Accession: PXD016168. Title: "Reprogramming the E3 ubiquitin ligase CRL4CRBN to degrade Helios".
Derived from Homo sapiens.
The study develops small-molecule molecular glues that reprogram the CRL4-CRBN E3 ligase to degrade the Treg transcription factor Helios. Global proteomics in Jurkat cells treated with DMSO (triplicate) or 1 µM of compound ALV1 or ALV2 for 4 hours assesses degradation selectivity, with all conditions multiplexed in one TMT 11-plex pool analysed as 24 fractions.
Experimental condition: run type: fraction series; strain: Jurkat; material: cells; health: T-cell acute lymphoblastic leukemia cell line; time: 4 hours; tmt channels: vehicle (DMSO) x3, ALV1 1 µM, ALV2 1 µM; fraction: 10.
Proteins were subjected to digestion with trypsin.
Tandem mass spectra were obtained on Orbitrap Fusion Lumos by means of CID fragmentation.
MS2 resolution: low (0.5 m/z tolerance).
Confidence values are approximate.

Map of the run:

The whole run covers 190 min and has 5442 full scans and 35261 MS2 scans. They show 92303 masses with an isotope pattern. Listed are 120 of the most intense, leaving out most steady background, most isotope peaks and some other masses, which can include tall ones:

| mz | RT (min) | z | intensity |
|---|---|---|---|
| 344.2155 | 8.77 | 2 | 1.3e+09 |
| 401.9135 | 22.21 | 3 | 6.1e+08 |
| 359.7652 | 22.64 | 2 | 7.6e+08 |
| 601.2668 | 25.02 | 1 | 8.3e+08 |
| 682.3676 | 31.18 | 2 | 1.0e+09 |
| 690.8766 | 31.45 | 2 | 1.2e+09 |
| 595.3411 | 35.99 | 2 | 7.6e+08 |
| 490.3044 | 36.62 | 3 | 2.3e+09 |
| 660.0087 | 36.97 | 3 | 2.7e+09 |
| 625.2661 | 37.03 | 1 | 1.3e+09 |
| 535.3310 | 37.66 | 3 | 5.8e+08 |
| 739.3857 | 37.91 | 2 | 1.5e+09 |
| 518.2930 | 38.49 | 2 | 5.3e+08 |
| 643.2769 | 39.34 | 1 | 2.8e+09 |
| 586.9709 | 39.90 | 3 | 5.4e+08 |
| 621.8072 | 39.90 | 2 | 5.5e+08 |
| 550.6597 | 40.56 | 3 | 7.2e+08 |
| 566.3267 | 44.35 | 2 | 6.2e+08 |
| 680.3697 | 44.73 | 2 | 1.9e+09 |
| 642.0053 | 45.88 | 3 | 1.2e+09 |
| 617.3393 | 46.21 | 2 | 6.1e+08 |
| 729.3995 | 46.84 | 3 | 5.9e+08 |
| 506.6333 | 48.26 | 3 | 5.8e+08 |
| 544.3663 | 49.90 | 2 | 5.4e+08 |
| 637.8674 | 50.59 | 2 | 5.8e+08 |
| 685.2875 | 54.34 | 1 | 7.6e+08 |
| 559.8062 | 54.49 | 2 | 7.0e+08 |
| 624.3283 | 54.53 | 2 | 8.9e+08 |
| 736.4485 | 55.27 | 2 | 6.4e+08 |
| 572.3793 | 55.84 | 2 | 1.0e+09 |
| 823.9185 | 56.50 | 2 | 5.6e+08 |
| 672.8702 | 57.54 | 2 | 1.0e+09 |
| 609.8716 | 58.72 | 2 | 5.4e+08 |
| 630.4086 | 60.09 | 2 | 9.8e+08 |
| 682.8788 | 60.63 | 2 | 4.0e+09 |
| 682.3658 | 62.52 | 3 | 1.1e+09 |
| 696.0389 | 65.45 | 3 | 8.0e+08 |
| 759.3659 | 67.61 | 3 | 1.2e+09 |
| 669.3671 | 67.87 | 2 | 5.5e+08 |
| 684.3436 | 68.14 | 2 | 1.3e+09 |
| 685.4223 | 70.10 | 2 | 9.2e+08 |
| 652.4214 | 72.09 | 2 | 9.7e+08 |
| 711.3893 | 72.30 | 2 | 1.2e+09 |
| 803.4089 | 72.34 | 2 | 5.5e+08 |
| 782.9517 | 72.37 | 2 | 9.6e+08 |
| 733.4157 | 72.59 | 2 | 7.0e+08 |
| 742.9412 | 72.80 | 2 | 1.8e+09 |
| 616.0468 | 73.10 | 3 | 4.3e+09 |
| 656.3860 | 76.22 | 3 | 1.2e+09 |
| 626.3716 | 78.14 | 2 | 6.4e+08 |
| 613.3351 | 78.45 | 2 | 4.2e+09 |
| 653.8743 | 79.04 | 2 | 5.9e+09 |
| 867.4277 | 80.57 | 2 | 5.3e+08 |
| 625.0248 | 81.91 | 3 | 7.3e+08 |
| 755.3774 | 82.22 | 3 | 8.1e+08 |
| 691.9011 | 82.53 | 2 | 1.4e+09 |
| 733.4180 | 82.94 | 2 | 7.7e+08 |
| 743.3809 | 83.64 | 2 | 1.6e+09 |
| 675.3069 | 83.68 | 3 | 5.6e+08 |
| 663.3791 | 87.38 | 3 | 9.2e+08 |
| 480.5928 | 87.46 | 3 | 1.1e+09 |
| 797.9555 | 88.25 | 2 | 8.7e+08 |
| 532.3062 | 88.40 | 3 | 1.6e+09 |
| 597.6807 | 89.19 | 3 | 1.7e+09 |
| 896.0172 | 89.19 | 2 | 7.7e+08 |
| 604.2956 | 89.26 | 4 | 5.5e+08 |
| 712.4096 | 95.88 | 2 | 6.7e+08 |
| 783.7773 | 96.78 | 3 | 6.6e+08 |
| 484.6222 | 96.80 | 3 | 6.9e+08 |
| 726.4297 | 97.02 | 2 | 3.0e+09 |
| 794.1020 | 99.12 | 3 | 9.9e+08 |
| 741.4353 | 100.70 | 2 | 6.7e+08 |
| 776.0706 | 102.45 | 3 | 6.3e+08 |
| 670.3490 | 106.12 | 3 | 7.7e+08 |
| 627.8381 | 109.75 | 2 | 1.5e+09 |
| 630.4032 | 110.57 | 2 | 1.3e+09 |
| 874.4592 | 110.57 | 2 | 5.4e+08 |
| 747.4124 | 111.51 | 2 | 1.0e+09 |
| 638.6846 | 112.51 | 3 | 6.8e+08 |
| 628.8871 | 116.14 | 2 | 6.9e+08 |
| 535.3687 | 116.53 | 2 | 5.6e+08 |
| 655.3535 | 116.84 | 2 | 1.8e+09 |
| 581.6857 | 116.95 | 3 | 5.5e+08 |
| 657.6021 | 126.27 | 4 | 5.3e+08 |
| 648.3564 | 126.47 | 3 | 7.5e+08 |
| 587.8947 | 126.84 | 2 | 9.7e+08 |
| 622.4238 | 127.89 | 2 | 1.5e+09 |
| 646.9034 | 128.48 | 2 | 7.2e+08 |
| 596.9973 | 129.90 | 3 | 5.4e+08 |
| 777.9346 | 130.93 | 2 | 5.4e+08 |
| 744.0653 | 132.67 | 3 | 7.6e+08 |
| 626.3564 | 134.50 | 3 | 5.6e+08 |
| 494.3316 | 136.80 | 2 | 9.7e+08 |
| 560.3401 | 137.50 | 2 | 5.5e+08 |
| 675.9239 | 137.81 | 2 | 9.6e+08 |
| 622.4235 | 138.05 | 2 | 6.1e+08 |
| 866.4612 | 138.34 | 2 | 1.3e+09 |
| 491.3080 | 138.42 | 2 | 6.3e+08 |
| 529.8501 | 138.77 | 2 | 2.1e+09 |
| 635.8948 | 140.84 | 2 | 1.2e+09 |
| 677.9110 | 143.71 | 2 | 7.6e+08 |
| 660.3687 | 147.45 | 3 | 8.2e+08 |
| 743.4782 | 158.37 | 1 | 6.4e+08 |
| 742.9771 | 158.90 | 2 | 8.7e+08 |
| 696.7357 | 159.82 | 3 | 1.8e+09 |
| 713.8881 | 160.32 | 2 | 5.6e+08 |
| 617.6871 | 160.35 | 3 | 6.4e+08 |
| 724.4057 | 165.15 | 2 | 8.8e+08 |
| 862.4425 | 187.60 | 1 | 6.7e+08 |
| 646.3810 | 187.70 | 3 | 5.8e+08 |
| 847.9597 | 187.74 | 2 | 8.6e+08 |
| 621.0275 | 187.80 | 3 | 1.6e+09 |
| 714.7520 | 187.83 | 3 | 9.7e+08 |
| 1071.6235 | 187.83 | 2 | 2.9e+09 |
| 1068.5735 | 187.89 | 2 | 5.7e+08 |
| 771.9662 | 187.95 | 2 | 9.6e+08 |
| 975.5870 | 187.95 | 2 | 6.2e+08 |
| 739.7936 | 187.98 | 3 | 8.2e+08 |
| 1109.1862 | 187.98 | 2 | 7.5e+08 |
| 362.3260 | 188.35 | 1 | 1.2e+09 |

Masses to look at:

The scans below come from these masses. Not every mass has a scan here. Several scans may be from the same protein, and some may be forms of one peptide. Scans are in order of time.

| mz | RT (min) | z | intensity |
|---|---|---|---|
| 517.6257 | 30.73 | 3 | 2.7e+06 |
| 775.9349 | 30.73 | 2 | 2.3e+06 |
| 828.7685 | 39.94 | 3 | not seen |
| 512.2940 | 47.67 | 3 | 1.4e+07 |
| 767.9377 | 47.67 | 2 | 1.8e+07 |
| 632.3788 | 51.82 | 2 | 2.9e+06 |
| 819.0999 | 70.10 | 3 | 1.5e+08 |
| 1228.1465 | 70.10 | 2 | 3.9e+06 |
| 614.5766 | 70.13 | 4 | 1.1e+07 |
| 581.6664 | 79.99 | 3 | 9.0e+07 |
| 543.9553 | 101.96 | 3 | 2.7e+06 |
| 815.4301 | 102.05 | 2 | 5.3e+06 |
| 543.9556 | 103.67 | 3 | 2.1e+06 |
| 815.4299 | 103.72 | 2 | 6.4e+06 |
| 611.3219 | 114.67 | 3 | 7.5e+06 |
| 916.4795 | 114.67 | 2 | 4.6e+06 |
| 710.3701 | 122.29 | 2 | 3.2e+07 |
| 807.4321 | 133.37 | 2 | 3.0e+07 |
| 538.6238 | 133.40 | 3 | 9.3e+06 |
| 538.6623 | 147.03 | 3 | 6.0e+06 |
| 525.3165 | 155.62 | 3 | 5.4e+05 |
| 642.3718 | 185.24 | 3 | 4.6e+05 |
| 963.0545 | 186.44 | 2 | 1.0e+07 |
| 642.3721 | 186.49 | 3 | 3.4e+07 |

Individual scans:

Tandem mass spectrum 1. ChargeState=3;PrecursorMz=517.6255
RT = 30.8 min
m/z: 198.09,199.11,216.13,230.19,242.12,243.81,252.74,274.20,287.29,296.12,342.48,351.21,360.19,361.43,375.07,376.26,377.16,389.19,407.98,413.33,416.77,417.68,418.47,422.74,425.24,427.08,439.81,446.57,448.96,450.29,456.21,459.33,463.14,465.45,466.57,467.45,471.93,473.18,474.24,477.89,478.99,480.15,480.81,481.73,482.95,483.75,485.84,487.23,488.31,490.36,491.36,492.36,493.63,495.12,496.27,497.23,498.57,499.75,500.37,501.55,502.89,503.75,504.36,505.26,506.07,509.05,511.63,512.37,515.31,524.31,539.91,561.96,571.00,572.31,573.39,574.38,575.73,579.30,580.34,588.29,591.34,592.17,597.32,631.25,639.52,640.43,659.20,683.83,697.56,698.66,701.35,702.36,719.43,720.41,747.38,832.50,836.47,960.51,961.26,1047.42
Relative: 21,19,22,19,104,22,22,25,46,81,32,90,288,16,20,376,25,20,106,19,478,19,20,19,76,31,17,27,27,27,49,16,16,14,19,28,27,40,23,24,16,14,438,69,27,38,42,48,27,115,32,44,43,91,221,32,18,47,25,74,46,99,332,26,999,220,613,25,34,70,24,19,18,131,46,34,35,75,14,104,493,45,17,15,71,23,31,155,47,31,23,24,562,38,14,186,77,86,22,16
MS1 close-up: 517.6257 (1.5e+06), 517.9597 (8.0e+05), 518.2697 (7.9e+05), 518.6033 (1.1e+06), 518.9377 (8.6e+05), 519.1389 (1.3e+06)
Best hit: (+229.16)-ENVM(+15.99)LQSQK(+229.16) (firm, 99%)
From: ETS-related transcription factor Elf-1 (ELF1, P32519)
Peak annotations: y(3)++ at 296.12 | b(4)-H2O++ or y(4)-H2O++ at 351.21 | y(4)++ or b(4)++ at 360.19 | y(1) at 376.26 | y(1) isotope at 377.16 | y(5)-H2O++ or b(5)-H2O++ at 407.98 | y(5)++ or b(5)++ at 416.77 | b(2)-NH3 at 456.21 | b(2) at 473.18 | b(6)++ at 480.81 | y(6)++ at 490.36 | y(2) at 504.36 | y(2) isotope at 505.26 | precursor-H2O+++ at 511.63 | b(7)++ at 524.31 | y(7)++ at 539.91 | b(3) at 572.31 | y(3) at 591.34 | y(3) isotope at 592.17 | y(4) at 719.43 | y(4) isotope at 720.41 | y(5) or b(5) at 832.50 | b(6) at 960.51

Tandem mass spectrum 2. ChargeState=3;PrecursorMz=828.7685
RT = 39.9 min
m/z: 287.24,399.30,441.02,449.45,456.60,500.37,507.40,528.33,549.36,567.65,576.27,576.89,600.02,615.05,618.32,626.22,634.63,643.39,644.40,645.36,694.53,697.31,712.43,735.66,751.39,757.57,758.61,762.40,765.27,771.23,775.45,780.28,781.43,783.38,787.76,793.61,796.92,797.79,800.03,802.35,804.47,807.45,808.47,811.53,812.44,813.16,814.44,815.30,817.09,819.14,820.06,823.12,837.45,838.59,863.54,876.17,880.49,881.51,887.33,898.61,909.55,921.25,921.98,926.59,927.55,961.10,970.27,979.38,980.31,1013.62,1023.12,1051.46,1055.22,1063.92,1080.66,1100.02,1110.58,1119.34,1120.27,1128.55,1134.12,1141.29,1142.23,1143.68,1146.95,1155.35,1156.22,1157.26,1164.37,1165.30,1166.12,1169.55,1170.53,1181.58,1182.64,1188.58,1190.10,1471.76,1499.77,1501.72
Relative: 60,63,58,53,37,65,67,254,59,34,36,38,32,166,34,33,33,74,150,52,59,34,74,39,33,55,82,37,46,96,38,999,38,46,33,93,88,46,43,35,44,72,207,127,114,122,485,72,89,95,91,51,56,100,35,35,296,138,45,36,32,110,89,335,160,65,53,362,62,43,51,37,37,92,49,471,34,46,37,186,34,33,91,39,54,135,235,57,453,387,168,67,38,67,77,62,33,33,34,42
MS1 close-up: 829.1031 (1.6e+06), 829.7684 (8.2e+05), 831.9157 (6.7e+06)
Best hit: (+229.16)-GPGSPSVDSSSVTTVPRPSTPSR (firm, 99%)
From: FHF complex subunit HOOK-interacting protein 1B (FHIP1B, Q8N612)
Peak annotations: b(1) at 287.24 | b(4) at 528.33 | y(11)++ at 600.02 | y(6) at 644.40 | y(6) isotope at 645.36 | b(6) at 712.43 | y(15)++ at 780.28 | b(7)-H2O at 793.61 | b(7) at 811.53 | y(16)++ at 837.45 | y(8)-NH3 at 880.49 | y(8)-NH3 isotope at 881.51 | b(17)++ at 921.25 | b(8) at 926.59 | b(8) isotope at 927.55 | y(19)++ at 979.38 | b(20)++ at 1063.92 | y(10)-NH3 at 1080.66 | y(22)++ at 1100.02 | y(14) at 1471.76

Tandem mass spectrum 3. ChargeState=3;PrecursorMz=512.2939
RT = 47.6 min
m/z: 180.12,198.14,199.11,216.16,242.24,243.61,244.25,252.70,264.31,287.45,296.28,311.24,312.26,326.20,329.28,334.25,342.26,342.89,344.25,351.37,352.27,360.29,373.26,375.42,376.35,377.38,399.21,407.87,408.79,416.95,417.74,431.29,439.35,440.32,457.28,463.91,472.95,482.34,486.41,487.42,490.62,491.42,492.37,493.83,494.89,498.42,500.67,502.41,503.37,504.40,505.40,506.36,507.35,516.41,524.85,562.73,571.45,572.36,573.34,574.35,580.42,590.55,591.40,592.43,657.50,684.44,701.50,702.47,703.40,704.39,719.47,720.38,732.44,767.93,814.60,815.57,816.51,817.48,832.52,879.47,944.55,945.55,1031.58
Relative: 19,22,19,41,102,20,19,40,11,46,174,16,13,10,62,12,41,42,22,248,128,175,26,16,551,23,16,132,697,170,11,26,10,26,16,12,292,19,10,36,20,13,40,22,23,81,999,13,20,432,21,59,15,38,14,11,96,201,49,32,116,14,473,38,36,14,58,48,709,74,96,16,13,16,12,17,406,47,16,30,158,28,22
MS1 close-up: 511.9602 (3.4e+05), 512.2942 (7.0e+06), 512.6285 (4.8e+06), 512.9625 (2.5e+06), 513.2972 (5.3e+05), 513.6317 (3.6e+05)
Relative to scan 1, the neutral mass is about 15.99 Da lighter. Shared peaks include that scan's b(3), y(1), y(2), y(3), y(3)++ and y(4). Shifted by that mass, divided by the ion's charge: scan 1's b(6) to 944.55, b(6)++ to 472.95, b(7)++ to 516.41.
Best hit: (+229.16)-ENVMLQSQK(+229.16) (firm, 99%)
From: ETS-related transcription factor Elf-1 (ELF1, P32519)
Peak annotations: y(2)++ at 252.70 | y(3)++ at 296.28 | y(4)-H2O++ at 351.37 | y(4)++ at 360.29 | y(1) at 376.35 | y(1) isotope at 377.38 | y(5)-H2O++ at 407.87 | b(5)++ at 408.79 | y(5)++ at 416.95 | b(6)++ at 472.95 | y(2)-NH3 at 487.42 | y(2) at 504.40 | y(2) isotope at 505.40 | b(7)++ at 516.41 | b(8)-H2O++ at 571.45 | b(3) at 572.36 | y(3) at 591.40 | y(3) isotope at 592.43 | b(4) at 703.40 | b(4) isotope at 704.39 | y(4) at 719.47 | y(4) isotope at 720.38 | b(5) at 816.51 | b(5) isotope at 817.48 | b(6) at 944.55 | b(7) at 1031.58

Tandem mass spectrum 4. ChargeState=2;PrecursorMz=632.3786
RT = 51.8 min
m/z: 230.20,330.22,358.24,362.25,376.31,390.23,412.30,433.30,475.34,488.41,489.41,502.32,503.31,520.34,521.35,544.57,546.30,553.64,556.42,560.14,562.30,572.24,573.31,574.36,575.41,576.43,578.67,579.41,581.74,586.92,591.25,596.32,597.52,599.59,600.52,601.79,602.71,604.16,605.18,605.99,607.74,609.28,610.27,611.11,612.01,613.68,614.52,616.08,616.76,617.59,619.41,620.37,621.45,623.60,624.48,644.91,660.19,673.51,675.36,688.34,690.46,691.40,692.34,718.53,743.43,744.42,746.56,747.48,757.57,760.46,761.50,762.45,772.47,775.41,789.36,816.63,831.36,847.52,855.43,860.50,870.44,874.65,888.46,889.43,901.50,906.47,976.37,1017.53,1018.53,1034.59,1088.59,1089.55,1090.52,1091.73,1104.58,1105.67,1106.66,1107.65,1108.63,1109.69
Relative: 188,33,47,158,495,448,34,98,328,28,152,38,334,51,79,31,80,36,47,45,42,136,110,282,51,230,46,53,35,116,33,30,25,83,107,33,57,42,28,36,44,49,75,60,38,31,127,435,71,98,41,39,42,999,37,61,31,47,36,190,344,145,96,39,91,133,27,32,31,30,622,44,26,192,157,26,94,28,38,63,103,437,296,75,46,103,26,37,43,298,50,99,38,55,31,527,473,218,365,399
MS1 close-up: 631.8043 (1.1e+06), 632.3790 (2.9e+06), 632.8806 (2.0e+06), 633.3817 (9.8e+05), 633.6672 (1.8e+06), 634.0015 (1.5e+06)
Best hit: (+229.16)-C(+57.02)IANSLK(+229.16) (firm, 99%)
From: Nuclear pore complex protein Nup205 (NUP205, Q92621)
Peak annotations: a(1) at 362.25 | y(1) at 376.31 | b(1) at 390.23 | a(2) at 475.34 | y(2) at 489.41 | b(2) at 503.31 | a(3) at 546.30 | b(3)-H2O at 556.42 | b(3) at 574.36 | b(3) isotope at 575.41 | y(3) at 576.43 | precursor-H2O++ at 623.60 | y(4)-NH3 at 673.51 | b(4) at 688.34 | y(4) at 690.46 | y(4) isotope at 691.40 | y(5)-H2O at 743.43 | y(5)-NH3 at 744.42 | a(5) at 747.48 | y(5) at 761.50 | y(5) isotope at 762.45 | b(5) at 775.41 | a(6) at 860.50 | b(6)-H2O at 870.44 | y(6) at 874.65 | b(6) at 888.46 | b(6) isotope at 889.43

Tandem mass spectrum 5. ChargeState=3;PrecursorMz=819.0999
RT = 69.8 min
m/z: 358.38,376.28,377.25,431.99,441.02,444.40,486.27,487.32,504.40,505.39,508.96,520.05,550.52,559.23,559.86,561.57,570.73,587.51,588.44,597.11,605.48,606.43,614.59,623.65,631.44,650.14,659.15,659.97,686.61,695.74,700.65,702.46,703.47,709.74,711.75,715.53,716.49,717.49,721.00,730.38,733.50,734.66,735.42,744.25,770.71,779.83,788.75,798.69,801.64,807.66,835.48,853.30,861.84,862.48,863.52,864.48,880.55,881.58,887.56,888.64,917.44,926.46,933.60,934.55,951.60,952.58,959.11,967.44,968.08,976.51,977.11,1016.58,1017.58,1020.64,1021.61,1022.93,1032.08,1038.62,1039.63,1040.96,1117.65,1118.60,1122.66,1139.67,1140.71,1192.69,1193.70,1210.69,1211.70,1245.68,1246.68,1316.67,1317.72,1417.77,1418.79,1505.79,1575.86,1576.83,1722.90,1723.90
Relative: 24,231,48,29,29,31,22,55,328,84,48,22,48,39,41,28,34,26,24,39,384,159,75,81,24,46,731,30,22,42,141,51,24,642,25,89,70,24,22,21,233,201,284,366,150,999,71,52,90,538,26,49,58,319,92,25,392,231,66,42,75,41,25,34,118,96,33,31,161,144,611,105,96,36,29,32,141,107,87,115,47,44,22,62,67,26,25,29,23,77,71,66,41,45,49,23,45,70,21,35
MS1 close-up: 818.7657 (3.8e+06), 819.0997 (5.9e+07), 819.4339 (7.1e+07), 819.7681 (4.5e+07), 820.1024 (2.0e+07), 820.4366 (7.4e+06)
Best hit: (+229.16)-VNSTANAETQATSAFQTQK(+229.16) (firm, 99%)
From: Retinoblastoma-associated protein (RB1, P06400)
Peak annotations: y(1) at 376.28 | y(1) isotope at 377.25 | y(2)-NH3 at 487.32 | y(2) at 504.40 | y(2) isotope at 505.39 | y(3)-H2O at 587.51 | y(3) at 605.48 | y(3) isotope at 606.43 | b(10)++ at 623.65 | b(4) at 631.44 | b(11)++ at 659.15 | b(12)-H2O++ at 700.65 | b(5) at 702.46 | b(5) isotope at 703.47 | b(12)++ at 709.74 | y(4)-H2O at 715.53 | y(4) at 733.50 | b(13)-H2O++ at 744.25 | y(5) at 880.55 | y(5) isotope at 881.58 | b(7) at 887.56 | b(7) isotope at 888.64 | y(6)-H2O at 933.60 | y(6)-NH3 at 934.55 | y(6) at 951.60 | b(17)++ at 976.51 | b(8) at 1016.58 | y(7)-H2O at 1020.64 | y(7) at 1038.62 | y(7) isotope at 1039.63 | b(18)++ at 1040.96 | b(9) at 1117.65 | y(8)-NH3 at 1122.66 | y(8) at 1139.67 | y(9)-H2O at 1192.69 | y(9) at 1210.69 | y(9) isotope at 1211.70 | b(10) at 1245.68 | b(10) isotope at 1246.68 | b(11) at 1316.67 | b(11) isotope at 1317.72 | b(12) at 1417.77 | b(12) isotope at 1418.79 | b(14) at 1575.86 | b(15) at 1722.90

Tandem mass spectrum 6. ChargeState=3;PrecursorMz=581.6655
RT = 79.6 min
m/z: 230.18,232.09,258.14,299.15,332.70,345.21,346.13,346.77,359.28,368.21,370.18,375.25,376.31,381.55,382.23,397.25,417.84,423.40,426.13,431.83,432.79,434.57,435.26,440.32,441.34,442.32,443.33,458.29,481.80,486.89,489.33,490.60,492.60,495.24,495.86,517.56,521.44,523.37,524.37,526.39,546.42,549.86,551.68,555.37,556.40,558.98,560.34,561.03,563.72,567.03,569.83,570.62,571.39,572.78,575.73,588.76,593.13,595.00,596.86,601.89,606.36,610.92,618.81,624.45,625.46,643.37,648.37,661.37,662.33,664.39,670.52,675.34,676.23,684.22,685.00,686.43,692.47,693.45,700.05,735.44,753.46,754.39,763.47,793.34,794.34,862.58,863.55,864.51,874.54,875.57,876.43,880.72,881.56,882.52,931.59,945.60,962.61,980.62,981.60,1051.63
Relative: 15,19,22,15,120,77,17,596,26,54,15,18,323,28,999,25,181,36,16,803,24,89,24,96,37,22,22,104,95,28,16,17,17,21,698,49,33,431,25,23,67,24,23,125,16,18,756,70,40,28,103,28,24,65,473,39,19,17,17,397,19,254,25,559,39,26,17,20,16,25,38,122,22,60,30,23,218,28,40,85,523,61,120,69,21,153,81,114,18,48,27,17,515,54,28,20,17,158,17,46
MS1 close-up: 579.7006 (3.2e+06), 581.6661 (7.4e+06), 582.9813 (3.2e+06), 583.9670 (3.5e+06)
Best hit: (+229.16)-DLPHAVQETFK(+229.16) (firm, 99%)
From: Retinoblastoma-associated protein (RB1, P06400)
Peak annotations: b(1) at 345.21 | b(4)++ at 346.77 | y(1)-NH3 at 359.28 | y(1) at 376.31 | b(5)++ at 382.23 | b(6)++ at 431.83 | b(2)-H2O at 440.32 | b(2) at 458.29 | y(6)-H2O++ at 481.80 | b(7)++ at 495.86 | y(2) at 523.37 | y(2) isotope at 524.37 | y(7)++ at 526.39 | b(3) at 555.37 | b(3) isotope at 556.40 | b(8)++ at 560.34 | precursor-H2O+++ at 575.73 | b(9)-H2O++ at 601.89 | b(9)++ at 610.92 | y(3) at 624.45 | y(3) isotope at 625.46 | y(9)++ at 643.37 | b(10)-H2O++ at 675.34 | b(4) at 692.47 | b(4) isotope at 693.45 | y(10)++ at 700.05 | y(4)-H2O at 735.44 | y(4) at 753.46 | y(4) isotope at 754.39 | b(5) at 763.47 | b(6) at 862.58 | b(6) isotope at 863.55 | y(5)-NH3 at 864.51 | y(5) at 881.56 | y(5) isotope at 882.52 | y(6) at 980.62 | y(6) isotope at 981.60 | y(7) at 1051.63

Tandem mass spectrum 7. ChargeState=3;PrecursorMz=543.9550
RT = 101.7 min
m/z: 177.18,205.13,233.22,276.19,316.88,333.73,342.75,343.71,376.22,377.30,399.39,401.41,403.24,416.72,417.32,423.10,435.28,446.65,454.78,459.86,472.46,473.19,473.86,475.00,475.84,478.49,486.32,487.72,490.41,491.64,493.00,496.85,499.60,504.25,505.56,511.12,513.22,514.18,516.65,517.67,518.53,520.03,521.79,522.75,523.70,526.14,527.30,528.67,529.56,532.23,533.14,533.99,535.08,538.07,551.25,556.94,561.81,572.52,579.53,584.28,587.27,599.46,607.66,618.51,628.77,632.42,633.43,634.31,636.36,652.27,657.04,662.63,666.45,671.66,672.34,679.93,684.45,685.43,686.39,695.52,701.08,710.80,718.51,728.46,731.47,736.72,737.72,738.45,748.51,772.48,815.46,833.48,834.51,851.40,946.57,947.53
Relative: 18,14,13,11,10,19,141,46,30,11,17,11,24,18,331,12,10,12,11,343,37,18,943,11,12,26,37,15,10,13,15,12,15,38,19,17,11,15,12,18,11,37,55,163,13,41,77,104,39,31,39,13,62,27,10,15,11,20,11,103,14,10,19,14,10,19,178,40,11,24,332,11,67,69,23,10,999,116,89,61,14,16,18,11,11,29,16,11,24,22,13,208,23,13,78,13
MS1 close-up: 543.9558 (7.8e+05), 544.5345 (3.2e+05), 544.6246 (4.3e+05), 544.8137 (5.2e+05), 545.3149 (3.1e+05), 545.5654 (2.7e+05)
Best hit: (+229.16)-DPPM(+15.99)FIPTPVDR (good, 90%)
From: Nuclear pore complex protein Nup205 (NUP205, Q92621)
Peak annotations: y(6)++ at 342.75 | b(5)++ at 417.32 | b(6)++ at 473.86 | y(4) at 486.32 | b(7)++ at 522.75 | y(6)-H2O at 666.45 | y(6) at 684.45 | y(6) isotope at 685.43 | b(5) at 833.48 | b(5) isotope at 834.51 | b(6) at 946.57 | b(6) isotope at 947.53

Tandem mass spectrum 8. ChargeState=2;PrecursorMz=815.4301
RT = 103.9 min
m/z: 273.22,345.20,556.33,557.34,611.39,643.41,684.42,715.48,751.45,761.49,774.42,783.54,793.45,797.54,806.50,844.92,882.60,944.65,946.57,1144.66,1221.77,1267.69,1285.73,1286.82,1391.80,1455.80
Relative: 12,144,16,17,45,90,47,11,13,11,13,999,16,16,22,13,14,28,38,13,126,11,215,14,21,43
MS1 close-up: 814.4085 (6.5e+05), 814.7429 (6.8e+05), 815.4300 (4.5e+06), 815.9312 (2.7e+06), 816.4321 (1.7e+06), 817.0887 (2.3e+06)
Best hit: (+229.16)-DPPM(+15.99)FIPTPVDR (firm, 99%)
From: Nuclear pore complex protein Nup205 (NUP205, Q92621)
Peak annotations: y(2)-NH3 at 273.22 | b(1) at 345.20 | y(11)++ at 643.41 | y(6) at 684.42 | precursor-H2O++ at 806.50 | y(8) at 944.65 | b(6) at 946.57 | b(8) at 1144.66 | y(11)-H2O at 1267.69 | y(11) at 1285.73 | y(11) isotope at 1286.82 | b(11) at 1455.80

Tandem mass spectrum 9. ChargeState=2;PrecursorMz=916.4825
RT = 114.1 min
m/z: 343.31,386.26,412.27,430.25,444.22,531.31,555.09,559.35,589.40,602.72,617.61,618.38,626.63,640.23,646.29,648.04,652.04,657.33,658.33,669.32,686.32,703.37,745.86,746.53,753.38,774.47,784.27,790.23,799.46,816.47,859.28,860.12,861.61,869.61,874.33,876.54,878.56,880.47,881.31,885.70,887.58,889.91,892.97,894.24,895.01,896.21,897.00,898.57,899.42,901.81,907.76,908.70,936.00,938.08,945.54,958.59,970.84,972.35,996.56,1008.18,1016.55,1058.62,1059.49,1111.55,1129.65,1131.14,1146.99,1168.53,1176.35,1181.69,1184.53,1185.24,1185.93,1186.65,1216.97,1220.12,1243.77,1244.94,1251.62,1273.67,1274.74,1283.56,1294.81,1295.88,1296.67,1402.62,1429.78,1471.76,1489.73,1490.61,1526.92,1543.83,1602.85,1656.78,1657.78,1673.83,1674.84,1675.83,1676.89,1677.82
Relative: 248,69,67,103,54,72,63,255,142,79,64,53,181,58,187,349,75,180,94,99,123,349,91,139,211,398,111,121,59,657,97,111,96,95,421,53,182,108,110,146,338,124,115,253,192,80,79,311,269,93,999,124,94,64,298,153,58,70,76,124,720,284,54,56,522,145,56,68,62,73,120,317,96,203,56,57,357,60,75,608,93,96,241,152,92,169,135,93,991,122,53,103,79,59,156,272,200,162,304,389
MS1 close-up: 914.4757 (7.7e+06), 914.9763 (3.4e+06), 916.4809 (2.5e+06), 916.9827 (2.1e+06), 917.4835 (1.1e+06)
Best hit: (+229.16)-LSESQLELNWNNR (firm, 99%)
From: Cytokine receptor common subunit gamma (IL2RG, P31785)
Peak annotations: b(1) at 343.31 | y(3)-NH3 at 386.26 | b(2)-H2O at 412.27 | b(2) at 430.25 | a(3) at 531.31 | b(3) at 559.35 | y(4) at 589.40 | b(4) at 646.29 | y(5)-NH3 at 686.32 | y(5) at 703.37 | a(5) at 746.53 | b(5) at 774.47 | y(6)-NH3 at 799.46 | y(6) at 816.47 | b(6)-H2O at 869.61 | b(6) at 887.58 | precursor-H2O++ at 907.76 | y(7) at 945.54 | b(7) at 1016.55 | y(8) at 1058.62 | y(8) isotope at 1059.49 | b(8)-H2O at 1111.55 | b(8) at 1129.65 | y(9) at 1186.65 | b(9) at 1243.77 | b(9) isotope at 1244.94 | y(10) at 1273.67 | y(10) isotope at 1274.74 | y(11) at 1402.62 | b(10) at 1429.78 | y(12)-H2O at 1471.76 | y(12) at 1489.73 | y(12) isotope at 1490.61 | b(11)-NH3 at 1526.92 | b(11) at 1543.83 | b(12) at 1657.78

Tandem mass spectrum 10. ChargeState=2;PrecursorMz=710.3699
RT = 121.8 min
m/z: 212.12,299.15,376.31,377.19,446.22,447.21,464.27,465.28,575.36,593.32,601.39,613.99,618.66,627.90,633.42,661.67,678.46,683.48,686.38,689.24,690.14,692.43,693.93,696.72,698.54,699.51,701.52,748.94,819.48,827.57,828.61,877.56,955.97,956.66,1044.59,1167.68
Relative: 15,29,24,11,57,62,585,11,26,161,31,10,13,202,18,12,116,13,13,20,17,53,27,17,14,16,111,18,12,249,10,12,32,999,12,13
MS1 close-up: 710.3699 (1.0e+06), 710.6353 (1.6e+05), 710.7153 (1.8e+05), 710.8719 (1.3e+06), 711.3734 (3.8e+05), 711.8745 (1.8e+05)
Best hit: (+229.16)-QNELLEPNSF (good, 90%)
From: ETS-related transcription factor Elf-1 (ELF1, P32519)
Peak annotations: y(4)-H2O at 446.22 | y(4)-NH3 at 447.21 | y(4) at 464.27 | y(4) isotope at 465.28 | y(5)-H2O at 575.36 | y(5) at 593.32 | b(3) at 601.39 | precursor-H2O++ at 701.52 | b(5) at 827.57 | b(5) isotope at 828.61 | b(6) at 956.66 | b(8) at 1167.68

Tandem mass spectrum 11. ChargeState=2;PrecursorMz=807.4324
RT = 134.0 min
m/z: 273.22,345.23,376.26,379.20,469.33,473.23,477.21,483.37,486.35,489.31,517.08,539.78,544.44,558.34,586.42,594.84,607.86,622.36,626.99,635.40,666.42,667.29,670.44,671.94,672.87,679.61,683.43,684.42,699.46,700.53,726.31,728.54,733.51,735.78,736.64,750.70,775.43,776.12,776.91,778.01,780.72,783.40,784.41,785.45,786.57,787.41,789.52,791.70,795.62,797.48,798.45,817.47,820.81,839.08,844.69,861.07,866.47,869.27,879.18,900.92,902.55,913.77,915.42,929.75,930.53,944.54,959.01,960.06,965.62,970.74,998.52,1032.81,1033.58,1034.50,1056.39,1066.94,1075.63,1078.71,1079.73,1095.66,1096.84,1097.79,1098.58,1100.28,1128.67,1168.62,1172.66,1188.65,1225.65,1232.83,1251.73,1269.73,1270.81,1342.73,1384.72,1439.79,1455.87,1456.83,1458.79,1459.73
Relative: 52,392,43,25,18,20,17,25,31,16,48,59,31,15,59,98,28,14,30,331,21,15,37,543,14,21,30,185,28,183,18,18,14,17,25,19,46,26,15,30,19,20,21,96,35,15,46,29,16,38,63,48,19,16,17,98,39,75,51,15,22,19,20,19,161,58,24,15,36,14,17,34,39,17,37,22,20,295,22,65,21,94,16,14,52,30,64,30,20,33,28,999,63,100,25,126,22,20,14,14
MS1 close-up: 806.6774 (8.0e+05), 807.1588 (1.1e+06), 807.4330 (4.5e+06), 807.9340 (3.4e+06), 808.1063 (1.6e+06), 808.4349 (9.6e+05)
Relative to scan 7, the neutral mass is about 15.99 Da lighter. Recurring here: that scan's y(4) and y(6). Shifted by that mass: scan 7's b(5) to 817.47, b(6) to 930.53.
Best hit: (+229.16)-DPPMFIPTPVDR (firm, 99%)
From: Nuclear pore complex protein Nup205 (NUP205, Q92621)
Peak annotations: y(2)-NH3 at 273.22 | b(1) at 345.23 | y(4) at 486.35 | y(11)++ at 635.40 | y(6)-H2O at 666.42 | b(4) at 670.44 | y(6) at 684.42 | a(5) at 789.52 | y(7) at 797.48 | precursor-H2O++ at 798.45 | b(5) at 817.47 | a(6) at 902.55 | b(6) at 930.53 | y(8) at 944.54 | y(9) at 1075.63 | b(8) at 1128.67 | y(10) at 1172.66 | b(9) at 1225.65 | y(11)-H2O at 1251.73 | y(11) at 1269.73 | y(11) isotope at 1270.81 | b(11) at 1439.79

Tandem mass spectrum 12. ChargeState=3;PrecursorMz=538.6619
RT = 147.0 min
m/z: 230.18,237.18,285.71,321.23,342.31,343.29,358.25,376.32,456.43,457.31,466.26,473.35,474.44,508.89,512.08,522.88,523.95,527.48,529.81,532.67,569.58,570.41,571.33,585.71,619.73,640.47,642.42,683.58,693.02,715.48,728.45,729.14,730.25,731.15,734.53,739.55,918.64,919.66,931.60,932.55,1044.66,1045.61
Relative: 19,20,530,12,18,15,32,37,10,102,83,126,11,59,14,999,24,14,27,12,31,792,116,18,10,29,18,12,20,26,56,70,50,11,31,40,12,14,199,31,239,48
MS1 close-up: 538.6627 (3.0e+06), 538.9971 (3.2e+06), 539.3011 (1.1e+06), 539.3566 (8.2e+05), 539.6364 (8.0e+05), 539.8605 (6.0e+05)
Best hit: (+229.16)-LC(+57.02)LVSEIPPK(+229.16) (firm, 99%)
From: Cytokine receptor common subunit gamma (IL2RG, P31785)
Peak annotations: y(3)++ at 285.71 | y(1) at 376.32 | b(6)-H2O++ at 457.31 | b(6)++ at 466.26 | y(2) at 473.35 | y(2) isotope at 474.44 | b(7)++ at 522.88 | y(3) at 570.41 | b(4) at 715.48 | b(6) at 931.60 | b(6) isotope at 932.55 | b(7) at 1044.66 | b(7) isotope at 1045.61

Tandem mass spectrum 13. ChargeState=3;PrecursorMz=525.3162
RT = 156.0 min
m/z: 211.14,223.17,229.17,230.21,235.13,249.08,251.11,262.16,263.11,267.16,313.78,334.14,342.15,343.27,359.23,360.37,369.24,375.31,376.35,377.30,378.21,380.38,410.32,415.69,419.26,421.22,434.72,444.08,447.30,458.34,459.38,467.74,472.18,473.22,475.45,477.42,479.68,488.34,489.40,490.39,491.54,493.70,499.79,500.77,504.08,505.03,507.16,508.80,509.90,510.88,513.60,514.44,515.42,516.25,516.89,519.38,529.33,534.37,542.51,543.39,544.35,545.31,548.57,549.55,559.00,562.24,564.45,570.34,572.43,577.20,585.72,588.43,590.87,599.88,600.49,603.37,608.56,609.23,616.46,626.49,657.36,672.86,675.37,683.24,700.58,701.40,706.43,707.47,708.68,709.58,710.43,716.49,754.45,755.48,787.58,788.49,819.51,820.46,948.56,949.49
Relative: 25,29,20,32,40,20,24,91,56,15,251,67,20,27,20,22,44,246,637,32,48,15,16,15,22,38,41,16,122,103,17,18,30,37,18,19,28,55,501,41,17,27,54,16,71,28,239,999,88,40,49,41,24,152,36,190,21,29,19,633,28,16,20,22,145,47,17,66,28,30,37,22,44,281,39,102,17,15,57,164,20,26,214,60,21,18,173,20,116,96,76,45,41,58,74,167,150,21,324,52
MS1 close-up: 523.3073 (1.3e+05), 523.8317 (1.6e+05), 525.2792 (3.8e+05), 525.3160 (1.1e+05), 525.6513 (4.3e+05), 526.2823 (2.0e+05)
Best hit: (+229.16)-LDTFLEHIK(+229.16) (firm, 99%)
From: Zinc finger protein 341 (ZNF341, Q9BYN7)
Peak annotations: y(3)++ at 313.78 | b(1) at 343.27 | y(1) at 376.35 | y(1) isotope at 377.30 | b(2) at 458.34 | b(2) isotope at 459.38 | y(2) at 489.40 | y(2) isotope at 490.39 | y(6)++ at 508.80 | precursor-H2O+++ at 519.38 | b(7)++ at 543.39 | y(7)++ at 559.00 | b(8)++ at 599.88 | y(8)++ at 616.46 | y(3) at 626.49 | b(4) at 706.43 | b(4) isotope at 707.47 | y(4) at 755.48 | b(5) at 819.51 | b(5) isotope at 820.46 | b(6) at 948.56 | b(6) isotope at 949.49

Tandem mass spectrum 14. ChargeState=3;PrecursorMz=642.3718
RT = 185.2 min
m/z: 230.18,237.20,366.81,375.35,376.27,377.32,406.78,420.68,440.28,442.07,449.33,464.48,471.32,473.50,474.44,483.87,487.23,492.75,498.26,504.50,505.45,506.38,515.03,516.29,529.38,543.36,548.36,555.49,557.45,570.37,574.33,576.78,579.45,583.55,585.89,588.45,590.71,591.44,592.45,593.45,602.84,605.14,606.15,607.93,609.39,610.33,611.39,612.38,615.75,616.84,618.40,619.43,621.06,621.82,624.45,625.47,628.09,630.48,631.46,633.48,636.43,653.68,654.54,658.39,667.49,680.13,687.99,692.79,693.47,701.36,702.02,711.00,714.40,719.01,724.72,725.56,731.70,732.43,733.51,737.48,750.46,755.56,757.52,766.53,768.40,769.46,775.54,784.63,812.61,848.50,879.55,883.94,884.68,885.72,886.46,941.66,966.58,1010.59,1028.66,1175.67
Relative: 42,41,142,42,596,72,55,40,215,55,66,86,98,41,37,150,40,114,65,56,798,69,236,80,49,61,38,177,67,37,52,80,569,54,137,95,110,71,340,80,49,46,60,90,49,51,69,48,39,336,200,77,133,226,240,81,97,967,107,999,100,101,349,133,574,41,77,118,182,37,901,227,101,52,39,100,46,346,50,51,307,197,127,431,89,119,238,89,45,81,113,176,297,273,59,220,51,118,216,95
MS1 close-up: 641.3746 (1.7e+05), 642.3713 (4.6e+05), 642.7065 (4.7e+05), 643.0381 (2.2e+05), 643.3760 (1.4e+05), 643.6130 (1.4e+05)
Best hit: (+229.16)-ILVSIGESFGTSEK(+229.16) (firm, 99%)
From: Retinoblastoma-associated protein (RB1, P06400)
Peak annotations: y(1) at 376.27 | y(1) isotope at 377.32 | y(6)++ at 449.33 | b(7)++ at 471.32 | y(7)++ at 492.75 | y(2) at 505.45 | y(2) isotope at 506.38 | b(8)++ at 515.03 | b(3) at 555.49 | y(8)++ at 557.45 | b(9)-H2O++ at 579.45 | y(9)++ at 585.89 | b(9)++ at 588.45 | y(3) at 592.45 | y(3) isotope at 593.45 | b(10)-H2O++ at 607.93 | b(10)++ at 616.84 | b(4)-H2O at 624.45 | b(4)-H2O isotope at 625.47 | y(10)-H2O++ at 633.48 | precursor-H2O+++ at 636.43 | b(11)-H2O++ at 658.39 | b(11)++ at 667.49 | y(4) at 693.47 | b(12)-H2O++ at 702.02 | b(12)++ at 711.00 | y(5)-H2O at 732.43 | y(5) at 750.46 | b(5) at 755.56 | b(13)-H2O++ at 766.53 | b(13)++ at 775.54 | a(6) at 784.63 | b(6) at 812.61 | y(6)-H2O at 879.55 | b(7) at 941.66 | y(7)-H2O at 966.58 | b(8) at 1028.66 | b(9) at 1175.67

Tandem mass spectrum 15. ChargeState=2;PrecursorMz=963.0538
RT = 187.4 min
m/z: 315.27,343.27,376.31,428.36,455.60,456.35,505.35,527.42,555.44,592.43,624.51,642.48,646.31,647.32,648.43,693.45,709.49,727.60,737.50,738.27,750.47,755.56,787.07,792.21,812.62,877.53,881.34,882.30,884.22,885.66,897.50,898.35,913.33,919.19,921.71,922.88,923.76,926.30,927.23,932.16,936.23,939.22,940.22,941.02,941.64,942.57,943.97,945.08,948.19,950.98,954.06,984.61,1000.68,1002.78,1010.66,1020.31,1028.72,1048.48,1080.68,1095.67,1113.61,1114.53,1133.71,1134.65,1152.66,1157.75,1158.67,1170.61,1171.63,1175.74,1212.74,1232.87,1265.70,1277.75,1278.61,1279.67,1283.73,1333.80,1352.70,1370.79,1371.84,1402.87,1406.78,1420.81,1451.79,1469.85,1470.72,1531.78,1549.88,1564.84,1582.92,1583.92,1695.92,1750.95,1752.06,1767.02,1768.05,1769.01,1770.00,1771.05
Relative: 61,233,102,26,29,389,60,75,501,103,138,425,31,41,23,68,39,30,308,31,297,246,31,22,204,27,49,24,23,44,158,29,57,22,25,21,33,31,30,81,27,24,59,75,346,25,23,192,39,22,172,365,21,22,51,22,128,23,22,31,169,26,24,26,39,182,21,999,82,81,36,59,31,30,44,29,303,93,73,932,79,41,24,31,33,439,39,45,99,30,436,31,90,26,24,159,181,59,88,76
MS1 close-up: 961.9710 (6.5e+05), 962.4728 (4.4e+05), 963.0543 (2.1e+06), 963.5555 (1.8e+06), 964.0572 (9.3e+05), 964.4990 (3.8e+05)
Same neutral mass as scan 14, at another charge, but 2 min later. Recurring here: scan 14's b(7), b(8), b(9), y(1), y(2), y(3), y(4) and y(5).
Best hit: (+229.16)-ILVSIGESFGTSEK(+229.16) (firm, 99%)
From: Retinoblastoma-associated protein (RB1, P06400)
Peak annotations: a(1) at 315.27 | b(1) at 343.27 | y(1) at 376.31 | a(2) at 428.36 | b(2) at 456.35 | y(2) at 505.35 | a(3) at 527.42 | b(3) at 555.44 | y(3) at 592.43 | b(4)-H2O at 624.51 | b(4) at 642.48 | y(4) at 693.45 | a(5) at 727.60 | b(5)-H2O at 737.50 | y(5) at 750.47 | b(5) at 755.56 | b(6) at 812.62 | y(6) at 897.50 | y(6) isotope at 898.35 | b(7) at 941.64 | b(7) isotope at 942.57 | precursor-H2O++ at 954.06 | y(7) at 984.61 | a(8) at 1000.68 | b(8)-H2O at 1010.66 | b(8) at 1028.72 | y(8)-H2O at 1095.67 | y(8) at 1113.61 | y(8) isotope at 1114.53 | y(9)-H2O at 1152.66 | b(9)-H2O at 1157.75 | b(9)-H2O isotope at 1158.67 | y(9) at 1170.61 | y(9) isotope at 1171.63 | b(9) at 1175.74 | b(10) at 1232.87 | y(10)-H2O at 1265.70 | y(10) at 1283.73 | b(11) at 1333.80 | y(11)-H2O at 1352.70 | y(11) at 1370.79 | y(11) isotope at 1371.84 | b(12)-H2O at 1402.87 | b(12) at 1420.81 | y(12)-H2O at 1451.79 | y(12) at 1469.85 | y(12) isotope at 1470.72 | b(13)-H2O at 1531.78 | b(13) at 1549.88 | y(13)-H2O at 1564.84 | y(13) at 1582.92 | y(13) isotope at 1583.92

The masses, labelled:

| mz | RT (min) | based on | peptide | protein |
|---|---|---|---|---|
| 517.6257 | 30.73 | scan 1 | (+229.16)-ENVM(+15.99)LQSQK(+229.16) | ELF1 |
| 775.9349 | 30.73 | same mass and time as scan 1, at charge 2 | (+229.16)-ENVM(+15.99)LQSQK(+229.16) | ELF1 |
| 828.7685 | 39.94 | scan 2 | (+229.16)-GPGSPSVDSSSVTTVPRPSTPSR | FHIP1B |
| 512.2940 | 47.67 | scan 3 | (+229.16)-ENVMLQSQK(+229.16) | ELF1 |
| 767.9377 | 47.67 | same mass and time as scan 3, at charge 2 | (+229.16)-ENVMLQSQK(+229.16) | ELF1 |
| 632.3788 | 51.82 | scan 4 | (+229.16)-C(+57.02)IANSLK(+229.16) | NUP205 |
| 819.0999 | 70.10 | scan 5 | (+229.16)-VNSTANAETQATSAFQTQK(+229.16) | RB1 |
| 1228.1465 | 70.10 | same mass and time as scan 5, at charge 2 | (+229.16)-VNSTANAETQATSAFQTQK(+229.16) | RB1 |
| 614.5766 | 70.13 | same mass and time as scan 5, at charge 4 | (+229.16)-VNSTANAETQATSAFQTQK(+229.16) | RB1 |
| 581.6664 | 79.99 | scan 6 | (+229.16)-DLPHAVQETFK(+229.16) | RB1 |
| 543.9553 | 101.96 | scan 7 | (+229.16)-DPPM(+15.99)FIPTPVDR | NUP205 |
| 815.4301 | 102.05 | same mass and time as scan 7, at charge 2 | (+229.16)-DPPM(+15.99)FIPTPVDR | NUP205 |
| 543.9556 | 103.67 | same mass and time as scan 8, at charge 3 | (+229.16)-DPPM(+15.99)FIPTPVDR | NUP205 |
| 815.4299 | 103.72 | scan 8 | (+229.16)-DPPM(+15.99)FIPTPVDR | NUP205 |
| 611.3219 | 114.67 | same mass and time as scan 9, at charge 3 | (+229.16)-LSESQLELNWNNR | IL2RG |
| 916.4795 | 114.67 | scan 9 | (+229.16)-LSESQLELNWNNR | IL2RG |
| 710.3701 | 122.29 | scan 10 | (+229.16)-QNELLEPNSF | ELF1 |
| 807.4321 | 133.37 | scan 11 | (+229.16)-DPPMFIPTPVDR | NUP205 |
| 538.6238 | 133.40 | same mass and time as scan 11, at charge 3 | (+229.16)-DPPMFIPTPVDR | NUP205 |
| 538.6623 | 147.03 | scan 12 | (+229.16)-LC(+57.02)LVSEIPPK(+229.16) | IL2RG |
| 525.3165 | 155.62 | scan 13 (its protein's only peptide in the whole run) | (+229.16)-LDTFLEHIK(+229.16) | ZNF341 (rests on one peptide) |
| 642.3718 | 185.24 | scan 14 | (+229.16)-ILVSIGESFGTSEK(+229.16) | RB1 |
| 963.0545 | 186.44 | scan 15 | (+229.16)-ILVSIGESFGTSEK(+229.16) | RB1 |
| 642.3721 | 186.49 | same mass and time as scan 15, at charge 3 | (+229.16)-ILVSIGESFGTSEK(+229.16) | RB1 |

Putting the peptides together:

- Scans 1, 3 and 10: 2 peptides of ETS-related transcription factor Elf-1 (ELF1, P32519). These scans cover residues 482-490 and 610-619 of its 619 residues.
- Scans 4, 7, 8 and 11: 2 peptides of Nuclear pore complex protein Nup205 (NUP205, Q92621). These scans cover residues 141-147 and 1604-1615 of its 2012 residues.
- Scans 5, 6, 14 and 15: 3 peptides of Retinoblastoma-associated protein (RB1, P06400). These scans cover residues 622-640, 730-740 and 831-844 of its 928 residues.
- Scans 9 and 12: 2 peptides of Cytokine receptor common subunit gamma (IL2RG, P31785). These scans cover residues 165-177 and 329-338 of its 369 residues.